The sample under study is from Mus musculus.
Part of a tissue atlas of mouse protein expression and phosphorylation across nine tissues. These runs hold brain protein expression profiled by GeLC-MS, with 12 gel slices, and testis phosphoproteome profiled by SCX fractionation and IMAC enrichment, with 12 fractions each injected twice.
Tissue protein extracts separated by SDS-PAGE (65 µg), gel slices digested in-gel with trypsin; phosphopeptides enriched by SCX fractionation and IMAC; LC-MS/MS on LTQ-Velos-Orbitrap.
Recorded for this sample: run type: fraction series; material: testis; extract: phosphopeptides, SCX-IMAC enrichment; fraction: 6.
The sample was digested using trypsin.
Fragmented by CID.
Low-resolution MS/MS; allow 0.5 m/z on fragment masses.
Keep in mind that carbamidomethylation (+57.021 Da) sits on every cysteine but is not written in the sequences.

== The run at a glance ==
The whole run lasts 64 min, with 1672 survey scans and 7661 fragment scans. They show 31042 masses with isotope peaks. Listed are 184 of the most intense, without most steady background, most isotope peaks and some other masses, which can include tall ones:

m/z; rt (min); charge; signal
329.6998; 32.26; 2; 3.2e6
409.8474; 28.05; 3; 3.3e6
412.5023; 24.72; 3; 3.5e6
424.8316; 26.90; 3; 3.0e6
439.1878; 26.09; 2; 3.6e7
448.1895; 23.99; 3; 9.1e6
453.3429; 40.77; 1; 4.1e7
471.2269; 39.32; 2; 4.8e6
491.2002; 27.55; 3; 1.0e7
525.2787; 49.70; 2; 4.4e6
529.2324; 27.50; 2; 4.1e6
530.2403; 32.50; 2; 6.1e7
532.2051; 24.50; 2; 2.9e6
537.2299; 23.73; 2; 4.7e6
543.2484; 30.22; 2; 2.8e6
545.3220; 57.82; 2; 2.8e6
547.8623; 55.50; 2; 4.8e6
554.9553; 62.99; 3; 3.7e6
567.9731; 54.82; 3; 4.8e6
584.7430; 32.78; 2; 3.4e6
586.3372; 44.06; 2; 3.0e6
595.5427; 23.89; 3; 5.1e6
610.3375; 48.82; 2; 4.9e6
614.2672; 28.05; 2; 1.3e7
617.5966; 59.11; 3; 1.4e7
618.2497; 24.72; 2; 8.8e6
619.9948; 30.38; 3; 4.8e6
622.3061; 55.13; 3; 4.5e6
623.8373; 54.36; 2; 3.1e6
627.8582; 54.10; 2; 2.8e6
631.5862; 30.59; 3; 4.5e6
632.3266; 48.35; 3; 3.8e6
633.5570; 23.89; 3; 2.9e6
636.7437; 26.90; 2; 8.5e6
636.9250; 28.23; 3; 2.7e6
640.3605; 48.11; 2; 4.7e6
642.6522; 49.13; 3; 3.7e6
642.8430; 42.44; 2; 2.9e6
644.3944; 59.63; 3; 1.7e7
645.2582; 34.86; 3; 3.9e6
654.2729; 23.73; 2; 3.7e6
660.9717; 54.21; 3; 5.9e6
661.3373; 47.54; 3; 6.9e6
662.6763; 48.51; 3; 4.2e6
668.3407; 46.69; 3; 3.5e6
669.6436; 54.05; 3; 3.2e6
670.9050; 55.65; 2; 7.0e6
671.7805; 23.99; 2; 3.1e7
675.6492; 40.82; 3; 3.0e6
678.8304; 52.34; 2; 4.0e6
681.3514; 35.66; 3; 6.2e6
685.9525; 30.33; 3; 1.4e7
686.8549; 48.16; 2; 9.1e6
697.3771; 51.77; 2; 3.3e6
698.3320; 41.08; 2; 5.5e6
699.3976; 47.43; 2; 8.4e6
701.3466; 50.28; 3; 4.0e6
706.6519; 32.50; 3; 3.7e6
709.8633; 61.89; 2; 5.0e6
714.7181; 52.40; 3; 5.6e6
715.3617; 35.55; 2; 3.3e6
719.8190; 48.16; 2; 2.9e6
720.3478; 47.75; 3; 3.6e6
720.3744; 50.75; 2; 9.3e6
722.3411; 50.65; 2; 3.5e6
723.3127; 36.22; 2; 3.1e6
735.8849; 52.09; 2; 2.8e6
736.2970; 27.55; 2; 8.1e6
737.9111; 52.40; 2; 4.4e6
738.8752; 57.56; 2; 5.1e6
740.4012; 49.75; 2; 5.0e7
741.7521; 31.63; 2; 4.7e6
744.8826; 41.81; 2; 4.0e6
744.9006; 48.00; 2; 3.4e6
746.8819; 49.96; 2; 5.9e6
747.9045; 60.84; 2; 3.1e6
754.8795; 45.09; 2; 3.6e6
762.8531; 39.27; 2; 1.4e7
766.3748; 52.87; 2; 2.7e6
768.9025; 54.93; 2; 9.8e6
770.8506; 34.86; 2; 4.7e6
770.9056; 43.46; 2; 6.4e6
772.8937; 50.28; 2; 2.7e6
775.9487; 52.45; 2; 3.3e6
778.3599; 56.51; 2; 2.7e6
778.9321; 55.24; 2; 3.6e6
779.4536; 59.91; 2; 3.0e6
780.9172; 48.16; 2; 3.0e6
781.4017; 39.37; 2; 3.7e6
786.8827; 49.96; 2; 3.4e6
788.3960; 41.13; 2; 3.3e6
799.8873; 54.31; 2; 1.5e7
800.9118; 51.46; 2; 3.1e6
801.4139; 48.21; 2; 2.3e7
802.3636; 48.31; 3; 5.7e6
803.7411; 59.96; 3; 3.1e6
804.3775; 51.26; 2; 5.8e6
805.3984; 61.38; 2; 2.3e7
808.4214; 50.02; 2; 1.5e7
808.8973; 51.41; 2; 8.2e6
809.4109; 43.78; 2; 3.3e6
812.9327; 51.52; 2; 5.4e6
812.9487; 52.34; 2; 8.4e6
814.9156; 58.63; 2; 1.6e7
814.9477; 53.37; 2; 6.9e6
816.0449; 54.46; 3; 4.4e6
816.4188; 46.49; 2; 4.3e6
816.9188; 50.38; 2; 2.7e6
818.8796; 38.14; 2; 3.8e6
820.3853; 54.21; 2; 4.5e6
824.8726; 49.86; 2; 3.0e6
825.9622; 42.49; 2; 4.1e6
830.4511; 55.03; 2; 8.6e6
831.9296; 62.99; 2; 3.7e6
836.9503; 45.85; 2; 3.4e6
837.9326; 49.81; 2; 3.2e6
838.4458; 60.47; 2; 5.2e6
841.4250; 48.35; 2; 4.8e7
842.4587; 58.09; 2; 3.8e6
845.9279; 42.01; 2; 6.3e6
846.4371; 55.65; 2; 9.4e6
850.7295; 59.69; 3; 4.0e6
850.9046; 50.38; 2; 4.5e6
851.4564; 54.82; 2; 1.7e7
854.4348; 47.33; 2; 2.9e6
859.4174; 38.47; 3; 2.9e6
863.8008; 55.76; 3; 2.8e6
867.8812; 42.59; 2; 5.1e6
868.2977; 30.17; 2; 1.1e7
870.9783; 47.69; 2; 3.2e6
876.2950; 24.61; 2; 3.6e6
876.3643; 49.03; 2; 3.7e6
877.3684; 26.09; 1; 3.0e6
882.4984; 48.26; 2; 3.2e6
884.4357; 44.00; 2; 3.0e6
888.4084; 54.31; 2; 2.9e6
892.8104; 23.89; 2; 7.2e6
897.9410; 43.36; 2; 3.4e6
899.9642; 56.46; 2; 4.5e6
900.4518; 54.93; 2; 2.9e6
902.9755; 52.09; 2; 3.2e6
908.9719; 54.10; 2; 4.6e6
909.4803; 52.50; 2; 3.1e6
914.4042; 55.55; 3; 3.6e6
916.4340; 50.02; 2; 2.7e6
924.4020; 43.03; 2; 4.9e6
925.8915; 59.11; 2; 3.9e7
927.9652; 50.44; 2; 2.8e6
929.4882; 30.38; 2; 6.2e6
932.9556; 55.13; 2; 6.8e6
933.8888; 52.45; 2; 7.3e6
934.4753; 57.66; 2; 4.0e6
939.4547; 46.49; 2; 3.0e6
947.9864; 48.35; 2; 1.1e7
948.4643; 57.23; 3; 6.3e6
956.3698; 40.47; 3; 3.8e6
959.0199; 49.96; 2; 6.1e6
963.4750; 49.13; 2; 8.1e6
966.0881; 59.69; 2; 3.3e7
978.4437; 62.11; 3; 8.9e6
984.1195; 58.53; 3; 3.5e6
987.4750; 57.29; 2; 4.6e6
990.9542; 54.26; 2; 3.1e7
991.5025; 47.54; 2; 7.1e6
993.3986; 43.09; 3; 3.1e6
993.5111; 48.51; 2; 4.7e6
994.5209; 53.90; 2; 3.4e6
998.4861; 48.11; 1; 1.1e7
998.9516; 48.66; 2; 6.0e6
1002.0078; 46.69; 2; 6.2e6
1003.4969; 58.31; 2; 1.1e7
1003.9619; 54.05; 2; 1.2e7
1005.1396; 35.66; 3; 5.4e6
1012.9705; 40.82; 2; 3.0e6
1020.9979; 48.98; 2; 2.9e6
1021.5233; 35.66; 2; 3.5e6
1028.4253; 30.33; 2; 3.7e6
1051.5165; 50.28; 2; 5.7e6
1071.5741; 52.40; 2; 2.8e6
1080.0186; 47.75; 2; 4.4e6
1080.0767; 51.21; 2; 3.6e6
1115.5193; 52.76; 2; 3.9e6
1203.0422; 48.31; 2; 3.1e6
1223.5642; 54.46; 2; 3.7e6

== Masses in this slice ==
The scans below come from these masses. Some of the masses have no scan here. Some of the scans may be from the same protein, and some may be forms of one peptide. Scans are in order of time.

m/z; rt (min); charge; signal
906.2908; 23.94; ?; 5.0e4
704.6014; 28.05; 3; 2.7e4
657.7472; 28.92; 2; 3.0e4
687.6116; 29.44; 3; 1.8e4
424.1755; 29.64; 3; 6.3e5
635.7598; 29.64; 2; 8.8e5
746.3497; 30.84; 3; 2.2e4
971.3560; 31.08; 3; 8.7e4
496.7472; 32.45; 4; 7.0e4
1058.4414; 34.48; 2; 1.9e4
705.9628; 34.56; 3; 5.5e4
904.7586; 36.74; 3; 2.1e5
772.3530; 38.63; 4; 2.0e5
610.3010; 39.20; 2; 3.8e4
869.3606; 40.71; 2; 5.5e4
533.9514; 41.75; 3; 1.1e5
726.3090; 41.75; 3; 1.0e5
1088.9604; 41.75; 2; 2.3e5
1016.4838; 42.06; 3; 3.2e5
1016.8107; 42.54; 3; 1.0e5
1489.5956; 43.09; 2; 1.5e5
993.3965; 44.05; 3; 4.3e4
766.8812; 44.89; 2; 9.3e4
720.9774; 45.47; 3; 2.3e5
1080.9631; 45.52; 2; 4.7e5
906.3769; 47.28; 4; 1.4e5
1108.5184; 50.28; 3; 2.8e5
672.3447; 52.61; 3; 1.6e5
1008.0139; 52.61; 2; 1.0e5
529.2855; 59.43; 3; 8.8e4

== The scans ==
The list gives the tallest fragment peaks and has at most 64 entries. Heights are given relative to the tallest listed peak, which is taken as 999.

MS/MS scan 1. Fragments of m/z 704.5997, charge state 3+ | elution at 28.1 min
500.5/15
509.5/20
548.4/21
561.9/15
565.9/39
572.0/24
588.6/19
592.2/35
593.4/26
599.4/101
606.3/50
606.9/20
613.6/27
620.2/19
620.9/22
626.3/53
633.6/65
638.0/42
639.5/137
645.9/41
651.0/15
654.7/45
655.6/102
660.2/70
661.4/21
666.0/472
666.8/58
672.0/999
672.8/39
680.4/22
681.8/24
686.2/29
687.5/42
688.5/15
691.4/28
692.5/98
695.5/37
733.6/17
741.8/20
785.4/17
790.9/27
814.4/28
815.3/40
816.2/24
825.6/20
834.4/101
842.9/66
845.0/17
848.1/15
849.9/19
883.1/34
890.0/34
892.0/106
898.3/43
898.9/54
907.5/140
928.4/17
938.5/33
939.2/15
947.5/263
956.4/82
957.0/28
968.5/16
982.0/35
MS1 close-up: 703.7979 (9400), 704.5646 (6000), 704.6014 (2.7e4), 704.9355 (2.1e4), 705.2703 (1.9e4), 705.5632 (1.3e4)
Call: SLEDSNSQRLS(+79.97)DS(+79.97)DNER (confidence 95%)
Fragment assignments:
- p-H3PO4^3+, 672.0
- y6, 815.3
- y6 isotope, 816.2
- y13^2+, 834.4
- y14^2+, 892.0
- y15-H3PO4^2+, 907.5
- y15-H2O^2+, 947.5
- y15^2+, 956.4

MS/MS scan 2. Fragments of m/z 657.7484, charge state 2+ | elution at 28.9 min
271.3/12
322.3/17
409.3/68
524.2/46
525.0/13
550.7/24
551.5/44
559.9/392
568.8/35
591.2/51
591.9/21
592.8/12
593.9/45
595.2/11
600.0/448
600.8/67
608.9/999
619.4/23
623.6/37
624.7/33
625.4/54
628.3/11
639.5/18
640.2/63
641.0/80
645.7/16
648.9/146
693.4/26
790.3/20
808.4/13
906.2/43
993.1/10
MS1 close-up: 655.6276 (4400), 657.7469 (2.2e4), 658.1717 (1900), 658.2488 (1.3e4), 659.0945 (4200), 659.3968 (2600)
Call: NRS(+79.97)SS(+79.97)VDSFR (confidence 45%); NRSS(+79.97)S(+79.97)VDSFR (confidence 45%); NRS(+79.97)S(+79.97)SVDSFR (confidence 5%)
Fragment assignments (top candidate):
- y2, 322.3
- y3, 409.3
- y4, 524.2
- y4 isotope, 525.0
- p-H3PO4^2+, 608.9
- p-H2O^2+, 648.9
- b6-H3PO4, 693.4
- b7-H3PO4, 808.4
- b7, 906.2

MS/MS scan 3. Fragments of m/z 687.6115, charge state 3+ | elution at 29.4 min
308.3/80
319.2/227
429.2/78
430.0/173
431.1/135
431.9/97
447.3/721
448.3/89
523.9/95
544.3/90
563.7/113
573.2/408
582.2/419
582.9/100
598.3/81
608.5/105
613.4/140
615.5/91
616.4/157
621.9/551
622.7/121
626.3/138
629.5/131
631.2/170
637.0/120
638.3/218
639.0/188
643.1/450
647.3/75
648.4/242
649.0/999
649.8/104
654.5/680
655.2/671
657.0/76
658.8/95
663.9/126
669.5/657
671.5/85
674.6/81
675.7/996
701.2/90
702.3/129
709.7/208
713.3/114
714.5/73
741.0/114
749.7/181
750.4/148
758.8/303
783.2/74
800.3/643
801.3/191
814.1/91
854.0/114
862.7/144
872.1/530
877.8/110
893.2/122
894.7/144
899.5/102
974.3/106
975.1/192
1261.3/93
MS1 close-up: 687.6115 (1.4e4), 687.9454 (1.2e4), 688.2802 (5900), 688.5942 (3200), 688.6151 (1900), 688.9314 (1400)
Call: EKGY(+79.97)ATDESTVSS(+79.97)VQGSR (confidence 40%); EKGYAT(+79.97)DESTVSS(+79.97)VQGSR (confidence 25%); EKGYATDES(+79.97)TVSS(+79.97)VQGSR (confidence 10%); EKGY(+79.97)ATDESTVS(+79.97)SVQGSR (confidence 10%)
Fragment assignments (top candidate):
- y6-H3PO4^2+, 308.3
- y3, 319.2
- y4-H2O, 429.2
- y4, 447.3
- y4 isotope, 448.3
- y10^2+, 544.3
- b10^2+, 582.2
- y6-H3PO4, 615.5
- b11^2+, 631.2
- p-H3PO4^3+, 655.2
- y7-H3PO4 or a6, 702.3
- y6, 713.3
- y7-NH3, 783.2
- y7, 800.3
- y7 isotope, 801.3
- b15^2+, 872.1
- y8, 899.5
- b8, 974.3

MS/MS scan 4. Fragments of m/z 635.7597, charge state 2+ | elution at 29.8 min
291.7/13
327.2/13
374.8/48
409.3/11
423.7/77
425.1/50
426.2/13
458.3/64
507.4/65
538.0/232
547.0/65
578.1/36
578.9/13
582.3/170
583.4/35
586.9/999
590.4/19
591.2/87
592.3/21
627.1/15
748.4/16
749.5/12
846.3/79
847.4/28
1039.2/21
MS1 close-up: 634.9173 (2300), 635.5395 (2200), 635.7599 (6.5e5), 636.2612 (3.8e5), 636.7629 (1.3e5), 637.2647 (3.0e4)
Call: WAS(+79.97)PS(+79.97)PPRGR (confidence 99%)
Fragment assignments:
- b3-H3PO4, 327.2
- y7-H3PO4^2+, 374.8
- y7^2+, 423.7
- b3, 425.1
- b3 isotope, 426.2
- y8-H3PO4^2+, 458.3
- y8^2+, 507.4
- y5, 582.3
- y5 isotope, 583.4
- p-H3PO4^2+, 586.9
- b5-H3PO4, 591.2
- b5-H3PO4 isotope, 592.3
- y7-H3PO4, 748.4
- y7, 846.3
- y7 isotope, 847.4
- b8, 1039.2

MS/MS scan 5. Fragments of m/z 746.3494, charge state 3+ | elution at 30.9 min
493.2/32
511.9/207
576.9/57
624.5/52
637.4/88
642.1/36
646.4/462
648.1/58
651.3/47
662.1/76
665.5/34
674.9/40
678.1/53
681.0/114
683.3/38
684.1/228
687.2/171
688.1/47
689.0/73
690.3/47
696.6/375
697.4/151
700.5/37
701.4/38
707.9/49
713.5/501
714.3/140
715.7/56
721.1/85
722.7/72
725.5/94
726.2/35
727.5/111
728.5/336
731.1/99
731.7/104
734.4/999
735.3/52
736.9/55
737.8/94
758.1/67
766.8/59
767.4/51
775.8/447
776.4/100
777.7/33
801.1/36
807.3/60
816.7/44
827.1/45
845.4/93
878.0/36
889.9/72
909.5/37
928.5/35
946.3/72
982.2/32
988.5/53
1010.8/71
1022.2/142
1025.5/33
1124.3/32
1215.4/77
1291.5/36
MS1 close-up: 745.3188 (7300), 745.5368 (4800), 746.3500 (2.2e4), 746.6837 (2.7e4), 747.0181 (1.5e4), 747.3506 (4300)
Call: VTTTNAVASTPATPTCEDASSR (confidence 60%)
Fragment assignments:
- y9^2+, 511.9
- y12-H2O^2+, 637.4
- y12^2+, 646.4
- b7, 687.2
- b7 isotope, 688.1
- y13^2+, 696.6
- y14-NH3^2+ or y14-H2O^2+, 731.7
- y15^2+, 775.8
- b9, 845.4
- b10, 946.3
- b20^2+, 988.5
- y9, 1022.2
- b13, 1215.4
- y12, 1291.5

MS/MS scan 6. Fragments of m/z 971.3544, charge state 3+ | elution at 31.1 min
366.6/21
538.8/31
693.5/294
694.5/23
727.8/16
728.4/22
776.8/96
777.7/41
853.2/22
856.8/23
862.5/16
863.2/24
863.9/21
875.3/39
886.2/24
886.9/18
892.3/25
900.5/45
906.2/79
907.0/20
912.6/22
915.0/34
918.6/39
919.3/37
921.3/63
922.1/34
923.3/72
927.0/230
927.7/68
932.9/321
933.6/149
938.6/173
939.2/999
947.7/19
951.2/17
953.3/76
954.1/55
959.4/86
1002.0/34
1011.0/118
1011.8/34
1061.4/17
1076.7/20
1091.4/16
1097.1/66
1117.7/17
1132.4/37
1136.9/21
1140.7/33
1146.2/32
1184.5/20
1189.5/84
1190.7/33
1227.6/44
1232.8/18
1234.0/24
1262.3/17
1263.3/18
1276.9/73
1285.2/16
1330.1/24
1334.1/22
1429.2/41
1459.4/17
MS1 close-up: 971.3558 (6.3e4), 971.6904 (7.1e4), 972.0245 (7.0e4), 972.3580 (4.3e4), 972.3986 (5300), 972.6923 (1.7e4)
Call: GTSDSSSGNVS(+79.97)EGDS(+79.97)PPDSQEDTFHGR (confidence 98%)
Fragment assignments:
- y9^2+, 538.8
- y12^2+, 693.5
- y13^2+, 776.8
- b10-NH3, 875.3
- b10, 892.3
- y16^2+, 927.0
- p-H3PO4^3+, 939.2
- b19-H2O^2+, 953.3
- y17^2+, 1011.0
- y20-H3PO4^2+, 1097.1
- y21-H3PO4^2+, 1140.7
- y20^2+, 1146.2
- y21^2+, 1189.5
- y23-H3PO4^2+, 1227.6
- y24^2+, 1334.1

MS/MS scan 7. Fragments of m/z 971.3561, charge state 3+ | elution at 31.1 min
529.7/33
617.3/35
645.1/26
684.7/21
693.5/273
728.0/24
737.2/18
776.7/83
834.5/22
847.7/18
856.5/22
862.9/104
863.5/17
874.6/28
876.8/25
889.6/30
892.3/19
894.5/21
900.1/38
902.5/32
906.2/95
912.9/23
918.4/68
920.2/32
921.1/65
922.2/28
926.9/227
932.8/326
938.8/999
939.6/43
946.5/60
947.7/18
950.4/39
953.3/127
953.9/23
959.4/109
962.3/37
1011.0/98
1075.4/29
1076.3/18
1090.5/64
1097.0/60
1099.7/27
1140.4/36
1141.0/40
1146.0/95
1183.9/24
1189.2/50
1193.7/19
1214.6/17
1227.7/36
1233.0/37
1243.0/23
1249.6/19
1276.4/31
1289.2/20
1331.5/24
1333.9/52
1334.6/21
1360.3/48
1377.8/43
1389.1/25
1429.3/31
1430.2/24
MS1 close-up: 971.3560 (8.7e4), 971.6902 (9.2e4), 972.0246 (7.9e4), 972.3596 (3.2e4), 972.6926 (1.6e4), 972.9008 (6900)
Same precursor as scan 6 and at about the same time. Shared peaks include scan 6's y12^2+, y13^2+, y17^2+, y20^2+ and y24^2+.
Call: GTSDSSSGNVS(+79.97)EGDS(+79.97)PPDSQEDTFHGR (confidence 90%)
Fragment assignments:
- y5, 617.3
- y12^2+, 693.5
- y13-H3PO4^2+, 728.0
- y13^2+, 776.7
- y14^2+, 834.5
- y15^2+, 862.9
- p-H3PO4^3+, 938.8
- b19-H2O^2+, 953.3
- y17^2+, 1011.0
- b12-H3PO4, 1090.5
- y20-H3PO4^2+, 1097.0
- y21-H3PO4^2+, 1140.4
- y20^2+, 1146.0
- y22-H3PO4^2+, 1183.9
- y23-H3PO4^2+, 1227.7
- y22^2+, 1233.0
- y23^2+, 1276.4
- y24^2+, 1333.9
- y25^2+, 1377.8

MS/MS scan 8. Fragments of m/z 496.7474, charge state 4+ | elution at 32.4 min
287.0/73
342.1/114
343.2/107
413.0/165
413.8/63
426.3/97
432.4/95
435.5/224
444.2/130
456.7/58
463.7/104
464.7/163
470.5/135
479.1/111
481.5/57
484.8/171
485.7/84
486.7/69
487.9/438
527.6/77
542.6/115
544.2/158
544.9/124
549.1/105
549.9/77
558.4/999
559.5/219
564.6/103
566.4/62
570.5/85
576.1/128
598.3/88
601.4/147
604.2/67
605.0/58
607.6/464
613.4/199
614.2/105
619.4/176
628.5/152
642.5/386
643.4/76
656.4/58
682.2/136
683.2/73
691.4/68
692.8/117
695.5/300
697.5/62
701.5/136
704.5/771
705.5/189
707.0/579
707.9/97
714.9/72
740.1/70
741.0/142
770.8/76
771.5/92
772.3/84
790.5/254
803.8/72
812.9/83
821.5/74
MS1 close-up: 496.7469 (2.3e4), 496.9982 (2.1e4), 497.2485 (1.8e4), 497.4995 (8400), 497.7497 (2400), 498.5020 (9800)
Call: S(+79.97)ETAPAAPAAPAPAEKTPVK (confidence 75%); SET(+79.97)APAAPAAPAPAEKTPVK (confidence 15%)
Fragment assignments (top candidate):
- y8^2+, 435.5
- y4, 444.2
- b12^2+, 558.4
- b14^2+, 642.5
- y6, 701.5
- b15^2+, 707.0
- b16^2+, 770.8

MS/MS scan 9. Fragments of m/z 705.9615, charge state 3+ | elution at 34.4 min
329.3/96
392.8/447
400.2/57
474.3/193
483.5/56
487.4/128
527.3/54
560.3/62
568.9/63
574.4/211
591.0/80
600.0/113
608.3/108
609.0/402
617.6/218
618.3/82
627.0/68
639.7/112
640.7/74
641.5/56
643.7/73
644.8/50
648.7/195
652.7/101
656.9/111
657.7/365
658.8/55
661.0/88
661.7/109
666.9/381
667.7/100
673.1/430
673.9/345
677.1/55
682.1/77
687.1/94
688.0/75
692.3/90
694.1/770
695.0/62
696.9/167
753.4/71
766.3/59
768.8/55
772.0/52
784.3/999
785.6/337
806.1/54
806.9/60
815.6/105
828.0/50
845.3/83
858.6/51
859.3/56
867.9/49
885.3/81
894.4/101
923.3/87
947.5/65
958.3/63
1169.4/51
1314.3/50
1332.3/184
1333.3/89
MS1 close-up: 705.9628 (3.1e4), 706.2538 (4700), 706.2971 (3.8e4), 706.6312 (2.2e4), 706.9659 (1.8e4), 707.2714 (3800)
Call: SRS(+79.97)SSVGSS(+79.97)SSYPISSAGPR (confidence 10%); SRSS(+79.97)SVGSS(+79.97)SSYPISSAGPR (confidence 10%); SRSSS(+79.97)VGSS(+79.97)SSYPISSAGPR (confidence 10%); SRSSSVGS(+79.97)S(+79.97)SSYPISSAGPR (confidence 10%)
Fragment assignments (top candidate):
- y3, 329.3
- y8^2+, 392.8
- y9^2+, 474.3
- y5, 487.4
- y6, 574.4
- b12-H3PO4^2+, 617.6
- b12-H2O^2+, 657.7
- b12^2+, 666.9
- p-H3PO4^3+, 673.1
- y19^3+, 677.1
- b14^2+, 772.0
- y8, 784.3
- b15^2+, 815.6
- b17-H3PO4^2+, 845.3
- b17-H2O^2+, 885.3
- b17^2+, 894.4
- b18^2+, 923.3
- y9, 947.5
- b11, 1169.4
- b12-H2O, 1314.3
- b12, 1332.3
- b12 isotope, 1333.3

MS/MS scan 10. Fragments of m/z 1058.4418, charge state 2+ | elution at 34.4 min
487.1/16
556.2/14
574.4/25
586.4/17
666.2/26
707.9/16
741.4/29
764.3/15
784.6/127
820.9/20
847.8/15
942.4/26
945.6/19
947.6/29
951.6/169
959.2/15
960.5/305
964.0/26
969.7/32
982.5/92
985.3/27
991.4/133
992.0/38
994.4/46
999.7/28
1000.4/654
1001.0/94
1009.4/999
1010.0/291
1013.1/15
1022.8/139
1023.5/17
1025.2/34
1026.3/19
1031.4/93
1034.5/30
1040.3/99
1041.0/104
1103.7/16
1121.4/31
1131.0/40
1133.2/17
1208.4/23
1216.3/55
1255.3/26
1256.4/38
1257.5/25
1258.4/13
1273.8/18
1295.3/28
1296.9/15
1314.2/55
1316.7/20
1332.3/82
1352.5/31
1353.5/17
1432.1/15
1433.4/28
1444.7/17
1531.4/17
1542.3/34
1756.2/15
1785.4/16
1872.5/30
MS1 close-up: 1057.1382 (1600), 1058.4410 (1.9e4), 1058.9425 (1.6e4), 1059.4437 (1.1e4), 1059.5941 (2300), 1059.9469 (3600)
Call: SRSS(+79.97)S(+79.97)VGSSSSYPISSAGPR (confidence 20%); SRS(+79.97)S(+79.97)SVGSSSSYPISSAGPR (confidence 20%); SRS(+79.97)SS(+79.97)VGSSSSYPISSAGPR (confidence 15%); S(+79.97)RSS(+79.97)SVGSSSSYPISSAGPR (confidence 15%)
Fragment assignments (top candidate):
- y5, 487.1
- b6-H3PO4, 666.2
- p-H3PO4^2+, 1009.4
- y10, 1034.5
- y11, 1121.4
- y12, 1208.4
- b12-H2O, 1314.2
- b12, 1332.3
- y14, 1352.5
- y14 isotope, 1353.5
- b14, 1542.3
- y18, 1872.5

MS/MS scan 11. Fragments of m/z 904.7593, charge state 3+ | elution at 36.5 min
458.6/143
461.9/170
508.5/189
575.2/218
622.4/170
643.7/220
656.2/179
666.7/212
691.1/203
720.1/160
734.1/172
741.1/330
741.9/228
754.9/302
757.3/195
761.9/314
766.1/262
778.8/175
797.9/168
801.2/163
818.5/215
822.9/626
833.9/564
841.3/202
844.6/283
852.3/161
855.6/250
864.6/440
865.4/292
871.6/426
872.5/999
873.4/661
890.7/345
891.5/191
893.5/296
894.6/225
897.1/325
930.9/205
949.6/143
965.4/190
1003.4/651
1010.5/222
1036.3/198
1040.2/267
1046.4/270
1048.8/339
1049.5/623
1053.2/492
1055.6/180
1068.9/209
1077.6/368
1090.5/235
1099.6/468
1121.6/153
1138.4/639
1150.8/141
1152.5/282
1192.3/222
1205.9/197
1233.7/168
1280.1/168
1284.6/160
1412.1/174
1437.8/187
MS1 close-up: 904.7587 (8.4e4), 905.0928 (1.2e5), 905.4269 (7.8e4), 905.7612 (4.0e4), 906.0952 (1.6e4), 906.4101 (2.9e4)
Call: no peptide assigned

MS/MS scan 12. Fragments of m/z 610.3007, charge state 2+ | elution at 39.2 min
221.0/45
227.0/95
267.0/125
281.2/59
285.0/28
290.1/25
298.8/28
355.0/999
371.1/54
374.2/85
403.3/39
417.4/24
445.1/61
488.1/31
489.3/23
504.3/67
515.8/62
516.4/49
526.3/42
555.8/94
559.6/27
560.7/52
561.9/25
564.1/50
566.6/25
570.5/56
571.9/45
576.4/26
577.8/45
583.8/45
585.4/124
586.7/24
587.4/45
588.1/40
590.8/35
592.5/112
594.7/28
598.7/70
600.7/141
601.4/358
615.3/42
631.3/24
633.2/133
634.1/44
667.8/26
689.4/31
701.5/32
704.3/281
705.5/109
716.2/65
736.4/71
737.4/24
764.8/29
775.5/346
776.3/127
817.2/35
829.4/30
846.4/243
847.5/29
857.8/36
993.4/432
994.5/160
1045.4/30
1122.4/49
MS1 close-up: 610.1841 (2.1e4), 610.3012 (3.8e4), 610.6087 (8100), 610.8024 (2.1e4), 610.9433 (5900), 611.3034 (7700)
Call: PEFAAAETLDR (confidence 99%)
Fragment assignments:
- b2, 227.0
- y2, 290.1
- b3, 374.2
- y3, 403.3
- b4, 445.1
- y4, 504.3
- p-H2O^2+, 601.4
- y5-H2O, 615.3
- y5, 633.2
- y5 isotope, 634.1
- y6, 704.3
- y6 isotope, 705.5
- b7, 716.2
- y7, 775.5
- y7 isotope, 776.3
- b8, 817.2
- y8-NH3, 829.4
- y8, 846.4
- y8 isotope, 847.5
- y9, 993.4
- y9 isotope, 994.5
- b10, 1045.4
- y10, 1122.4

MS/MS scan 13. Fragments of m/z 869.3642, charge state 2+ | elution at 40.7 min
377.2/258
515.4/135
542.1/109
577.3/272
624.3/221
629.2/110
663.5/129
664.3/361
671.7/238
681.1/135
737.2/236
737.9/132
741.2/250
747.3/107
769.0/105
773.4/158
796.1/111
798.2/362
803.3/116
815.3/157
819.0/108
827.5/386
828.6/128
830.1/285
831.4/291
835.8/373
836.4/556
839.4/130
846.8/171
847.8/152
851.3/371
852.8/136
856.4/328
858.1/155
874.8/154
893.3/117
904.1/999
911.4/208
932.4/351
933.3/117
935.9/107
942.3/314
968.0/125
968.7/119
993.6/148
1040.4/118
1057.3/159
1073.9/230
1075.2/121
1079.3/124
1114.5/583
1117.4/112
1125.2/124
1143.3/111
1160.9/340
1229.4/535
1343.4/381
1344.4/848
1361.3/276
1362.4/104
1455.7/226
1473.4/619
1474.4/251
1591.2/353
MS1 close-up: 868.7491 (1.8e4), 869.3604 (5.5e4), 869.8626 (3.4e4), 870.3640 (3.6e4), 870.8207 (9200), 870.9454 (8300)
Call: TYEDDGDDYSSIMVK (confidence 99%)
Fragment assignments:
- y3, 377.2
- y5, 577.3
- b5, 624.3
- y6, 664.3
- b6, 681.1
- y13^2+, 737.2
- b7, 796.1
- y14^2+, 819.0
- y7, 827.5
- y7 isotope, 828.6
- b8-H2O, 893.3
- b8, 911.4
- y8, 942.3
- y9-NH3, 1040.4
- y9, 1057.3
- y10, 1114.5
- b10-H2O, 1143.3
- y11, 1229.4
- b12-H2O, 1343.4
- y12, 1344.4
- b12, 1361.3
- b12 isotope, 1362.4
- y13, 1473.4

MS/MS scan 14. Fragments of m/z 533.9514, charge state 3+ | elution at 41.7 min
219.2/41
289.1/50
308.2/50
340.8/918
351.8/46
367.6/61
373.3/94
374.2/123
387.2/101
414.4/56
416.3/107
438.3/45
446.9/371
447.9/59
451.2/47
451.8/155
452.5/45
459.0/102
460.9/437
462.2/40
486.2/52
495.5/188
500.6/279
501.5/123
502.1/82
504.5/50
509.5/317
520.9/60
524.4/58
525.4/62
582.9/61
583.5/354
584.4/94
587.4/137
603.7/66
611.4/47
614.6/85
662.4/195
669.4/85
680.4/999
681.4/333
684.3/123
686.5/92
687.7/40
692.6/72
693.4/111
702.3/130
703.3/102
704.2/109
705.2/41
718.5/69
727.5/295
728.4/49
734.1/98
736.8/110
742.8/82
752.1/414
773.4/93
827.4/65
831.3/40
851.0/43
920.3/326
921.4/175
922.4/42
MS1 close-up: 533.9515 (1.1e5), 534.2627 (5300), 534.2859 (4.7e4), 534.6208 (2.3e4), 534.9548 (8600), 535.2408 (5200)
Call: PPTYKDAFPPLPEK (confidence 99%)
Fragment assignments:
- y6^2+, 340.8
- b6^2+, 351.8
- y3, 373.3
- b7^2+, 387.2
- y7^2+, 414.4
- b8-H2O^2+, 451.8
- b4, 459.0
- b8^2+, 460.9
- y4, 486.2
- b9^2+, 509.5
- y5, 583.5
- y5 isotope, 584.4
- b5, 587.4
- b11^2+, 614.6
- y6, 680.4
- y6 isotope, 681.4
- b6-H2O, 684.3
- b6, 702.3
- b13^2+, 727.5
- y13-H2O^2+, 742.8
- y13^2+, 752.1
- b7, 773.4
- y7, 827.4
- b8, 920.3
- b8 isotope, 921.4

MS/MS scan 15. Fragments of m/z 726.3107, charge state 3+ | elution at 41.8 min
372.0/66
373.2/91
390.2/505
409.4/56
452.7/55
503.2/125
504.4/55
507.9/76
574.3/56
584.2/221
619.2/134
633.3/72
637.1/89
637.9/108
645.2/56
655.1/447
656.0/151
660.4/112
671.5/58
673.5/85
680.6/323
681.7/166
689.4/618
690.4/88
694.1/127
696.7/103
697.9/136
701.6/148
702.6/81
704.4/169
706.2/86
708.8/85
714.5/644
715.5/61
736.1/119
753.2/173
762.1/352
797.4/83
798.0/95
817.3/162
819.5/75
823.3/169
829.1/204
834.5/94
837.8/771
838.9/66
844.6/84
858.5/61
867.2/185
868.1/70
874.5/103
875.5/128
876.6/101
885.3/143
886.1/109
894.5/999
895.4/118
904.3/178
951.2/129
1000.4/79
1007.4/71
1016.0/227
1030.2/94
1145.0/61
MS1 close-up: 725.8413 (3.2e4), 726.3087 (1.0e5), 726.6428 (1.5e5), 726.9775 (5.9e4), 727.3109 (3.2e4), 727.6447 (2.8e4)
Call: YTM(+15.99)GDAPDYDQSQWLNEK (confidence 99%)
Fragment assignments:
- y3-H2O, 372.0
- y3, 390.2
- y6^2+, 409.4
- y7^2+, 452.7
- y4, 503.2
- y4 isotope, 504.4
- y9^2+, 574.3
- b5, 584.2
- b11^2+ or b6-H2O, 637.1
- b6, 655.1
- b12^2+, 680.6
- y5, 689.4
- y5 isotope, 690.4
- y12^2+, 762.1
- y13^2+, 797.4
- y6, 817.3
- b14^2+, 837.8
- b8, 867.2
- b8 isotope, 868.1
- b15-H2O^2+, 885.3
- b15^2+, 894.5
- y7, 904.3
- b16^2+, 951.2
- b17^2+, 1016.0
- b9, 1030.2

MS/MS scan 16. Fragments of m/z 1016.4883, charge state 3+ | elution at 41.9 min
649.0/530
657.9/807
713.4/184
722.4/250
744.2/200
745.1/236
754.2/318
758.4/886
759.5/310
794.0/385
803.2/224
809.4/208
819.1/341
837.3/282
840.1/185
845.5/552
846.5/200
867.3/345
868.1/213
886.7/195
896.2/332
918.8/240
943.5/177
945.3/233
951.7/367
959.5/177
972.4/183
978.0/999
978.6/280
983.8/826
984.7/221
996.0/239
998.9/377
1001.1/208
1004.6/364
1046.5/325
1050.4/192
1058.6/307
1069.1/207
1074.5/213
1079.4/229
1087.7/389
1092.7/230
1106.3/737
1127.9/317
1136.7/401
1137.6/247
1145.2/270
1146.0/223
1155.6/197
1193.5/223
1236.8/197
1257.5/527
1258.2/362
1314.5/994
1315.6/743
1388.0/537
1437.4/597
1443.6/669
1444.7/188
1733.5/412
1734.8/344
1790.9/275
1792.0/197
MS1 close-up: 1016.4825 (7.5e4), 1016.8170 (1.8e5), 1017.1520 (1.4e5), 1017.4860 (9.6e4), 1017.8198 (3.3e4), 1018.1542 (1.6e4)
Call: S(+79.97)PGSNSKVPEIEVTVEGPNNSSPQTSAVR (confidence 40%); SPGS(+79.97)NSKVPEIEVTVEGPNNSSPQTSAVR (confidence 25%); SPGSNS(+79.97)KVPEIEVTVEGPNNSSPQTSAVR (confidence 20%)
Fragment assignments (top candidate):
- y13^2+, 657.9
- y14-H2O^2+, 713.4
- y14^2+, 722.4
- b14-H2O^2+, 744.2
- b15-H3PO4^2+, 754.2
- y7, 758.4
- y7 isotope, 759.5
- b15^2+, 803.2
- b8, 837.3
- y8, 845.5
- y8 isotope, 846.5
- b16^2+, 867.3
- b17^2+, 896.2
- p-H3PO4^3+, 983.8
- y10, 1046.5
- b20^2+, 1058.6
- y21^2+, 1106.3
- b22^2+, 1146.0
- y22^2+, 1155.6
- y12, 1257.5
- y13, 1314.5
- y13 isotope, 1315.6
- b28-H3PO4^2+ or b27^2+, 1388.0
- b28^2+, 1437.4
- y14, 1443.6
- y14 isotope, 1444.7
- b17, 1790.9
- b17 isotope, 1792.0

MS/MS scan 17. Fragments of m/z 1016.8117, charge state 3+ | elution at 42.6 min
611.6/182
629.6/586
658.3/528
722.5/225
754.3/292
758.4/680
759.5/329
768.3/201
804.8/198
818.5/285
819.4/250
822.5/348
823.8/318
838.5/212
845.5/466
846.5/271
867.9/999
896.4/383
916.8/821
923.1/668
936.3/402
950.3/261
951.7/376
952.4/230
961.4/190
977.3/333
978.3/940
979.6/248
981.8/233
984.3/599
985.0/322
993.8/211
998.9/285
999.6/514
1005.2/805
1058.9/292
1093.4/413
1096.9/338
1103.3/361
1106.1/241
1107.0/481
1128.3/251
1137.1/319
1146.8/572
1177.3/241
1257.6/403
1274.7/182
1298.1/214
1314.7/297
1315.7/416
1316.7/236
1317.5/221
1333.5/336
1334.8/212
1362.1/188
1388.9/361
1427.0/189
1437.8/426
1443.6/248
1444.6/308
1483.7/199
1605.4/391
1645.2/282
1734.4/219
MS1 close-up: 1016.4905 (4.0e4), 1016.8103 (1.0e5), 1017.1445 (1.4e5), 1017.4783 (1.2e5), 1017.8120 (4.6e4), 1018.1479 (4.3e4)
Call: SPGS(+79.97)N(+0.98)SKVPEIEVTVEGPNNSSPQTSAVR (confidence 80%)
Fragment assignments:
- y12^2+, 629.6
- y14^2+, 722.5
- b15-H3PO4^2+ or b14^2+, 754.3
- y7, 758.4
- y7 isotope, 759.5
- y16^2+, 822.5
- b8, 838.5
- y8, 845.5
- y8 isotope, 846.5
- b16^2+, 867.9
- b17^2+, 896.4
- y18^2+, 936.3
- p-H3PO4^3+, 984.3
- b20^2+, 1058.9
- y21^2+, 1106.1
- b11, 1177.3
- y12, 1257.6
- y13, 1314.7
- b28^2+, 1437.8
- y14, 1443.6

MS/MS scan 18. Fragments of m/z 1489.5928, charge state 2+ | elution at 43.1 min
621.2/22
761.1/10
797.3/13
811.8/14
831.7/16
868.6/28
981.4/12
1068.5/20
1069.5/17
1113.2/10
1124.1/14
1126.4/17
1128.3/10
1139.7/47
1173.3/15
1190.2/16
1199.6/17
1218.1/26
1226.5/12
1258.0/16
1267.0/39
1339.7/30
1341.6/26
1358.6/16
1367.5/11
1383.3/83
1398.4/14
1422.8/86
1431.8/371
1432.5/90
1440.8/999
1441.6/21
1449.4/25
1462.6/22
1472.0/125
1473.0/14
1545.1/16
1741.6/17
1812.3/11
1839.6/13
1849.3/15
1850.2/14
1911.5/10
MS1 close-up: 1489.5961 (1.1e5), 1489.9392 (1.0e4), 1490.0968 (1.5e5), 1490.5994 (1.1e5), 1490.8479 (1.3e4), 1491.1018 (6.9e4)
Call: DSQDTSAEQS(+79.97)DHDDEVASLASASGGFGSK (confidence 55%); DSQDTS(+79.97)AEQSDHDDEVASLASASGGFGSK (confidence 20%); DSQDT(+79.97)SAEQSDHDDEVASLASASGGFGSK (confidence 10%)
Fragment assignments (top candidate):
- y10, 868.6
- y13, 1139.7
- y25-H3PO4^2+, 1218.1
- y25^2+, 1267.0
- y27-H3PO4^2+, 1339.7
- y28-H3PO4^2+, 1383.3
- y28^2+, 1431.8
- p-H3PO4^2+, 1440.8

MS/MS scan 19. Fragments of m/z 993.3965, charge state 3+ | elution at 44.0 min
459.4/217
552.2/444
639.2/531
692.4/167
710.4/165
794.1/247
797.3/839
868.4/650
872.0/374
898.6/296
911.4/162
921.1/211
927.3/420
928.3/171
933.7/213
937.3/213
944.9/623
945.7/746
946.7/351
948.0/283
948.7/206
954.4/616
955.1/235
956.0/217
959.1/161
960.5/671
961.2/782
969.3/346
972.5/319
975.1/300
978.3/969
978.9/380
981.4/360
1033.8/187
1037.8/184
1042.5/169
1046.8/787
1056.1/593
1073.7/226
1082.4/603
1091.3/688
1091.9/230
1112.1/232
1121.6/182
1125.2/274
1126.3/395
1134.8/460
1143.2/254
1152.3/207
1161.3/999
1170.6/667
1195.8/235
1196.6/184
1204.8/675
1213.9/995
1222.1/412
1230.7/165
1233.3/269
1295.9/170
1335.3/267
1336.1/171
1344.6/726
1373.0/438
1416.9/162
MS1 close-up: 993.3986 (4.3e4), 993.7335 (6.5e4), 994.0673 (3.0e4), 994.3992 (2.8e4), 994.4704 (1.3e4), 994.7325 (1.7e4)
Call: DSQDTS(+79.97)AEQSDHDDEVASLASASGGFGSK (confidence 35%); DS(+79.97)QDTSAEQSDHDDEVASLASASGGFGSK (confidence 25%); DSQDT(+79.97)SAEQSDHDDEVASLASASGGFGSK (confidence 15%); DSQDTSAEQS(+79.97)DHDDEVASLASASGGFGSK (confidence 10%)
Fragment assignments (top candidate):
- y6, 552.2
- y7, 639.2
- y8, 710.4
- y9, 797.3
- y10, 868.4
- b16-H2O^2+, 911.4
- p-H3PO4^3+, 960.5
- y20^2+, 969.3
- y11, 981.4
- b20-H3PO4^2+ or b9, 1042.5
- b19^2+, 1056.1
- b20^2+, 1091.3
- b22-H3PO4^2+ or y13-H2O, 1121.6
- b21^2+, 1134.8
- b22^2+, 1170.6
- b23^2+, 1213.9
- b25-H3PO4^2+, 1222.1
- b26-H3PO4^2+, 1295.9
- b26^2+, 1344.6
- b27^2+, 1373.0
- b28^2+, 1416.9

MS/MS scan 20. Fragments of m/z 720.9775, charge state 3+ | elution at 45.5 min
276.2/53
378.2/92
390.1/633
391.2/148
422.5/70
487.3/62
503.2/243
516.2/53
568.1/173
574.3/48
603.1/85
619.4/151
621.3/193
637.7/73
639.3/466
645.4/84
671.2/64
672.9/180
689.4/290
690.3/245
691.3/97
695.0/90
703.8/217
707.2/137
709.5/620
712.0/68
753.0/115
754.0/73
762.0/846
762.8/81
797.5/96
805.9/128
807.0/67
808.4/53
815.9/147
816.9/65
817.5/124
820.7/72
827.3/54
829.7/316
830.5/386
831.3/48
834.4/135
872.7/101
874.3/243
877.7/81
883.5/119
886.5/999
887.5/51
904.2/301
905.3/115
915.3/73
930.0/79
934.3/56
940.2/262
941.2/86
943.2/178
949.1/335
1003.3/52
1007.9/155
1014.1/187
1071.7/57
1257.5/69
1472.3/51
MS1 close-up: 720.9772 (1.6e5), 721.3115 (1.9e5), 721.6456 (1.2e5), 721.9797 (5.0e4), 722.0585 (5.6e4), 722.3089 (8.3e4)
Against scan 15, this peptide measures about 16.00 Da lighter. Recurring here: that scan's y3, y4, y5, y6, y7, y9^2+, y12^2+ and y13^2+. Moved by the same mass, divided by the ion's charge: scan 15's b5 to 568.1, b6 to 639.3, b12^2+ to 672.9, b14^2+ to 829.7, b15^2+ to 886.5.
Call: YTMGDAPDYDQSQWLNEK (confidence 99%)
Fragment assignments:
- y2, 276.2
- b3-H2O, 378.2
- y3, 390.1
- y3 isotope, 391.2
- y4, 503.2
- b5, 568.1
- y9^2+, 574.3
- b6, 639.3
- y5-H2O, 671.2
- b12^2+, 672.9
- y5, 689.4
- y12-H2O^2+, 753.0
- y12^2+, 762.0
- y13^2+, 797.5
- y6, 817.5
- b14-H2O^2+, 820.7
- b14^2+, 829.7
- y15-H2O^2+, 874.3
- y15^2+, 883.5
- b15^2+, 886.5
- y7, 904.2
- y7 isotope, 905.3
- b16-H2O^2+, 934.3
- b16^2+, 943.2
- y16^2+, 949.1
- b17^2+, 1007.9
- b11, 1257.5

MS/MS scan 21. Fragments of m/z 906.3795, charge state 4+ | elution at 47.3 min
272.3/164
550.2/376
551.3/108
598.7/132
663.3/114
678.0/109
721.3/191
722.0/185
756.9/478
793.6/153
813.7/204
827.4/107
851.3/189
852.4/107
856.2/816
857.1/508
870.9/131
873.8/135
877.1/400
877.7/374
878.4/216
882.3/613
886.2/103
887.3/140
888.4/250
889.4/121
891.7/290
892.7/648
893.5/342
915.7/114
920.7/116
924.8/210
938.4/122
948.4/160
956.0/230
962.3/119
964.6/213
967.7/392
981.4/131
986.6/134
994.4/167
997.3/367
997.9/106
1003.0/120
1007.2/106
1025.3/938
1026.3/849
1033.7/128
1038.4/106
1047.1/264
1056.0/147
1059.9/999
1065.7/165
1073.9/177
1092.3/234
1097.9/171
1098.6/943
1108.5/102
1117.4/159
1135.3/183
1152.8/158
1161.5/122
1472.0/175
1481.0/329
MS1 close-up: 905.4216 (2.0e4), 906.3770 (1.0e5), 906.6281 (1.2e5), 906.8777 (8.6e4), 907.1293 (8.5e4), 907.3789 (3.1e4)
Call: DSQDTSAEQS(+79.97)DHDDEVASLASASGGFGSKIPT(+79.97)PR (confidence 30%); DSQDTS(+79.97)AEQSDHDDEVASLASASGGFGSKIPT(+79.97)PR (confidence 25%); DS(+79.97)QDTSAEQSDHDDEVASLASASGGFGSKIPT(+79.97)PR (confidence 25%); DSQDT(+79.97)SAEQSDHDDEVASLASASGGFGSKIPT(+79.97)PR (confidence 15%)
Fragment assignments (top candidate):
- y2, 272.3
- y4, 550.2
- y4 isotope, 551.3
- y5, 663.3
- y13^2+, 678.0
- y15^2+, 756.9
- y16^2+, 813.7
- b15^2+, 870.9
- y7, 878.4
- p-H3PO4^4+, 882.3
- y18^2+, 892.7
- b17^2+, 956.0
- b9, 962.3
- y28^3+, 997.3
- b30^3+, 1025.3
- b19-H2O^2+, 1047.1
- b19^2+, 1056.0
- y30^3+, 1059.9
- y11-H3PO4 or y31^3+, 1098.6
- b22-H2O^2+, 1161.5
- b29^2+, 1481.0

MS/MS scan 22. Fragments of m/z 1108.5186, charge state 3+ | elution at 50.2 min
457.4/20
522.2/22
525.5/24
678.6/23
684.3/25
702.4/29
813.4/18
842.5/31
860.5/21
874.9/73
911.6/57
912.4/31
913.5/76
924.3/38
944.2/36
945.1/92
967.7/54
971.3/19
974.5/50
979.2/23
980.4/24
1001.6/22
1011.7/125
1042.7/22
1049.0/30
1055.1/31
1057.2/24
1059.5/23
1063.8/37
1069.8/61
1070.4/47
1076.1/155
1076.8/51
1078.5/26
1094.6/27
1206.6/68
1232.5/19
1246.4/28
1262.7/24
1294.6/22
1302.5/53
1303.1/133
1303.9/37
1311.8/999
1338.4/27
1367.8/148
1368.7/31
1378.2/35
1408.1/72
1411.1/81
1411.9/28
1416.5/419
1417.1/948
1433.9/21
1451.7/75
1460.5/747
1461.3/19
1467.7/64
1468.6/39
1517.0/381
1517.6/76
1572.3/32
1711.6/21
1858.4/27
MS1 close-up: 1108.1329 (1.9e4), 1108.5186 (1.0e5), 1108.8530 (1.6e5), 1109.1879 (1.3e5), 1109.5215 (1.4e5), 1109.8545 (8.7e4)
Call: YQISPIPLSSETCTSNVSSFVDSPTSKS(+79.97)PK (confidence 40%); YQISPIPLSSETCTSNVSSFVDS(+79.97)PTSKSPK (confidence 30%); YQISPIPLSSETCTSNVSSFVDSPTS(+79.97)KSPK (confidence 10%)
Fragment assignments (top candidate):
- y4-NH3, 522.2
- b6-H2O, 684.3
- b6, 702.4
- y8-H3PO4, 813.4
- y8, 911.6
- y17^2+, 924.3
- y26^3+, 945.1
- y28^3+, 1011.7
- y19^2+, 1055.1
- p-H3PO4^3+, 1076.1
- y22^2+, 1206.6
- y24-H3PO4^2+, 1262.7
- y24^2+, 1311.8
- y26-H3PO4^2+, 1367.8
- y27-H3PO4^2+, 1411.1
- y26^2+, 1417.1
- y27^2+, 1460.5
- y28-H3PO4^2+, 1467.7
- y28^2+, 1517.0

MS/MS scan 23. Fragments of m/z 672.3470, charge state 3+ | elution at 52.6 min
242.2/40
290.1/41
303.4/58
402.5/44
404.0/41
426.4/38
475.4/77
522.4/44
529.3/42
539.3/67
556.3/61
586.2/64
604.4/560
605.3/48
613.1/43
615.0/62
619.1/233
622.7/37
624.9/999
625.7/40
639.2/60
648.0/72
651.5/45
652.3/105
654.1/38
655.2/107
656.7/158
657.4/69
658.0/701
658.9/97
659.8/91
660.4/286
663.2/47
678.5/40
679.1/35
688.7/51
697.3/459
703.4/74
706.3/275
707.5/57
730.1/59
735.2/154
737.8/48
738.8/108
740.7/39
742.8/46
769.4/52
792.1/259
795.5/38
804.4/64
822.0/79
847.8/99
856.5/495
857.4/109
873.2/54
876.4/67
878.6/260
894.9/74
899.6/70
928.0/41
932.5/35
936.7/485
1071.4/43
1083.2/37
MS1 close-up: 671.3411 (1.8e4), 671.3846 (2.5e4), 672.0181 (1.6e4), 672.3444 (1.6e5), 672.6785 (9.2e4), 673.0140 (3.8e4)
Call: LQLALQDWDQTVETAQR (confidence 99%)
Fragment assignments:
- b2, 242.2
- b4, 426.4
- y4, 475.4
- b5-NH3, 522.4
- b5, 539.3
- y5, 604.4
- y5 isotope, 605.3
- b11^2+, 656.7
- b12-H2O^2+, 697.3
- y6, 703.4
- b12^2+, 706.3
- y12^2+, 738.8
- y13^2+, 795.5
- y7, 804.4
- y15-H2O^2+, 878.6
- y8, 932.5

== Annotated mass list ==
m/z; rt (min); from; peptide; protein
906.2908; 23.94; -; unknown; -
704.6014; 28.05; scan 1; SLEDSNSQRLS(+79.97)DS(+79.97)DNER; Tex16
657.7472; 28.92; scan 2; NRS(+79.97)SS(+79.97)VDSFR (site uncertain); Ccdc61
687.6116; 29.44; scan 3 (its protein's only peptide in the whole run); EKGY(+79.97)ATDESTVSS(+79.97)VQGSR (site uncertain); Fxr1 (rests on one peptide)
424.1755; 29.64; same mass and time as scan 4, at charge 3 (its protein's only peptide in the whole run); WAS(+79.97)PS(+79.97)PPRGR; Znf318 (rests on one peptide)
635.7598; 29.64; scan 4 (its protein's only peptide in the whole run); WAS(+79.97)PS(+79.97)PPRGR; Znf318 (rests on one peptide)
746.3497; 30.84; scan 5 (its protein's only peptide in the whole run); VTTTNAVASTPATPTCEDASSR (uncertain); Dcaf5, if the peptide is right (rests on one peptide)
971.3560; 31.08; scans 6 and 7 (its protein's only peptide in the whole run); GTSDSSSGNVS(+79.97)EGDS(+79.97)PPDSQEDTFHGR; Phf10 (rests on one peptide)
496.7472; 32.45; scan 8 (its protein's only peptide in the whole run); S(+79.97)ETAPAAPAAPAPAEKTPVK (site uncertain); H1-4 (rests on one peptide)
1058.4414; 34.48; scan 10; SRSS(+79.97)S(+79.97)VGSSSSYPISSAGPR (only a guess); Plec, if the peptide is right
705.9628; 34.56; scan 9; SRS(+79.97)SSVGSS(+79.97)SSYPISSAGPR (only a guess); Plec, if the peptide is right
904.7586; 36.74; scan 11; unknown; -
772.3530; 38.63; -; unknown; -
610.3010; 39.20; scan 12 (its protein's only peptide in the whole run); PEFAAAETLDR; Spats2 (rests on one peptide)
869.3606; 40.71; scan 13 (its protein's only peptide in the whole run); TYEDDGDDYSSIMVK; Mtr (rests on one peptide)
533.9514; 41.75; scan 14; PPTYKDAFPPLPEK; Hdlbp
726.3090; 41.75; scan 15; YTM(+15.99)GDAPDYDQSQWLNEK; Gstm7
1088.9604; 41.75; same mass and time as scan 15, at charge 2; YTM(+15.99)GDAPDYDQSQWLNEK; Gstm7
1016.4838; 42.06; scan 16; S(+79.97)PGSNSKVPEIEVTVEGPNNSSPQTSAVR (site uncertain); Gtf2i
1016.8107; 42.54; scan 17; SPGS(+79.97)N(+0.98)SKVPEIEVTVEGPNNSSPQTSAVR (uncertain); Gtf2i, if the peptide is right
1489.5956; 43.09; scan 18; DSQDTSAEQS(+79.97)DHDDEVASLASASGGFGSK (site uncertain); Edc4
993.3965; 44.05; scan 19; DSQDTS(+79.97)AEQSDHDDEVASLASASGGFGSK (site uncertain); Edc4
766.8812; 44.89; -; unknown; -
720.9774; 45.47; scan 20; YTMGDAPDYDQSQWLNEK; Gstm7
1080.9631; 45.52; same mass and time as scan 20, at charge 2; YTMGDAPDYDQSQWLNEK; Gstm7
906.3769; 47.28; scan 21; DSQDTSAEQS(+79.97)DHDDEVASLASASGGFGSKIPT(+79.97)PR (site uncertain); Edc4
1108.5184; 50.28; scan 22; YQISPIPLSSETCTSNVSSFVDSPTSKS(+79.97)PK (only a guess); Tex16, if the peptide is right
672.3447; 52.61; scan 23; LQLALQDWDQTVETAQR; Ttc21b
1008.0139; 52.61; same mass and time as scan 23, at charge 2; LQLALQDWDQTVETAQR; Ttc21b
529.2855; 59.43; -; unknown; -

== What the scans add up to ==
- Scans 18, 19 and 21: 2 peptides of Enhancer of mRNA-decapping protein 4 (Edc4, Q3UJB9). These scans cover residues 875-908 of its 1406 residues.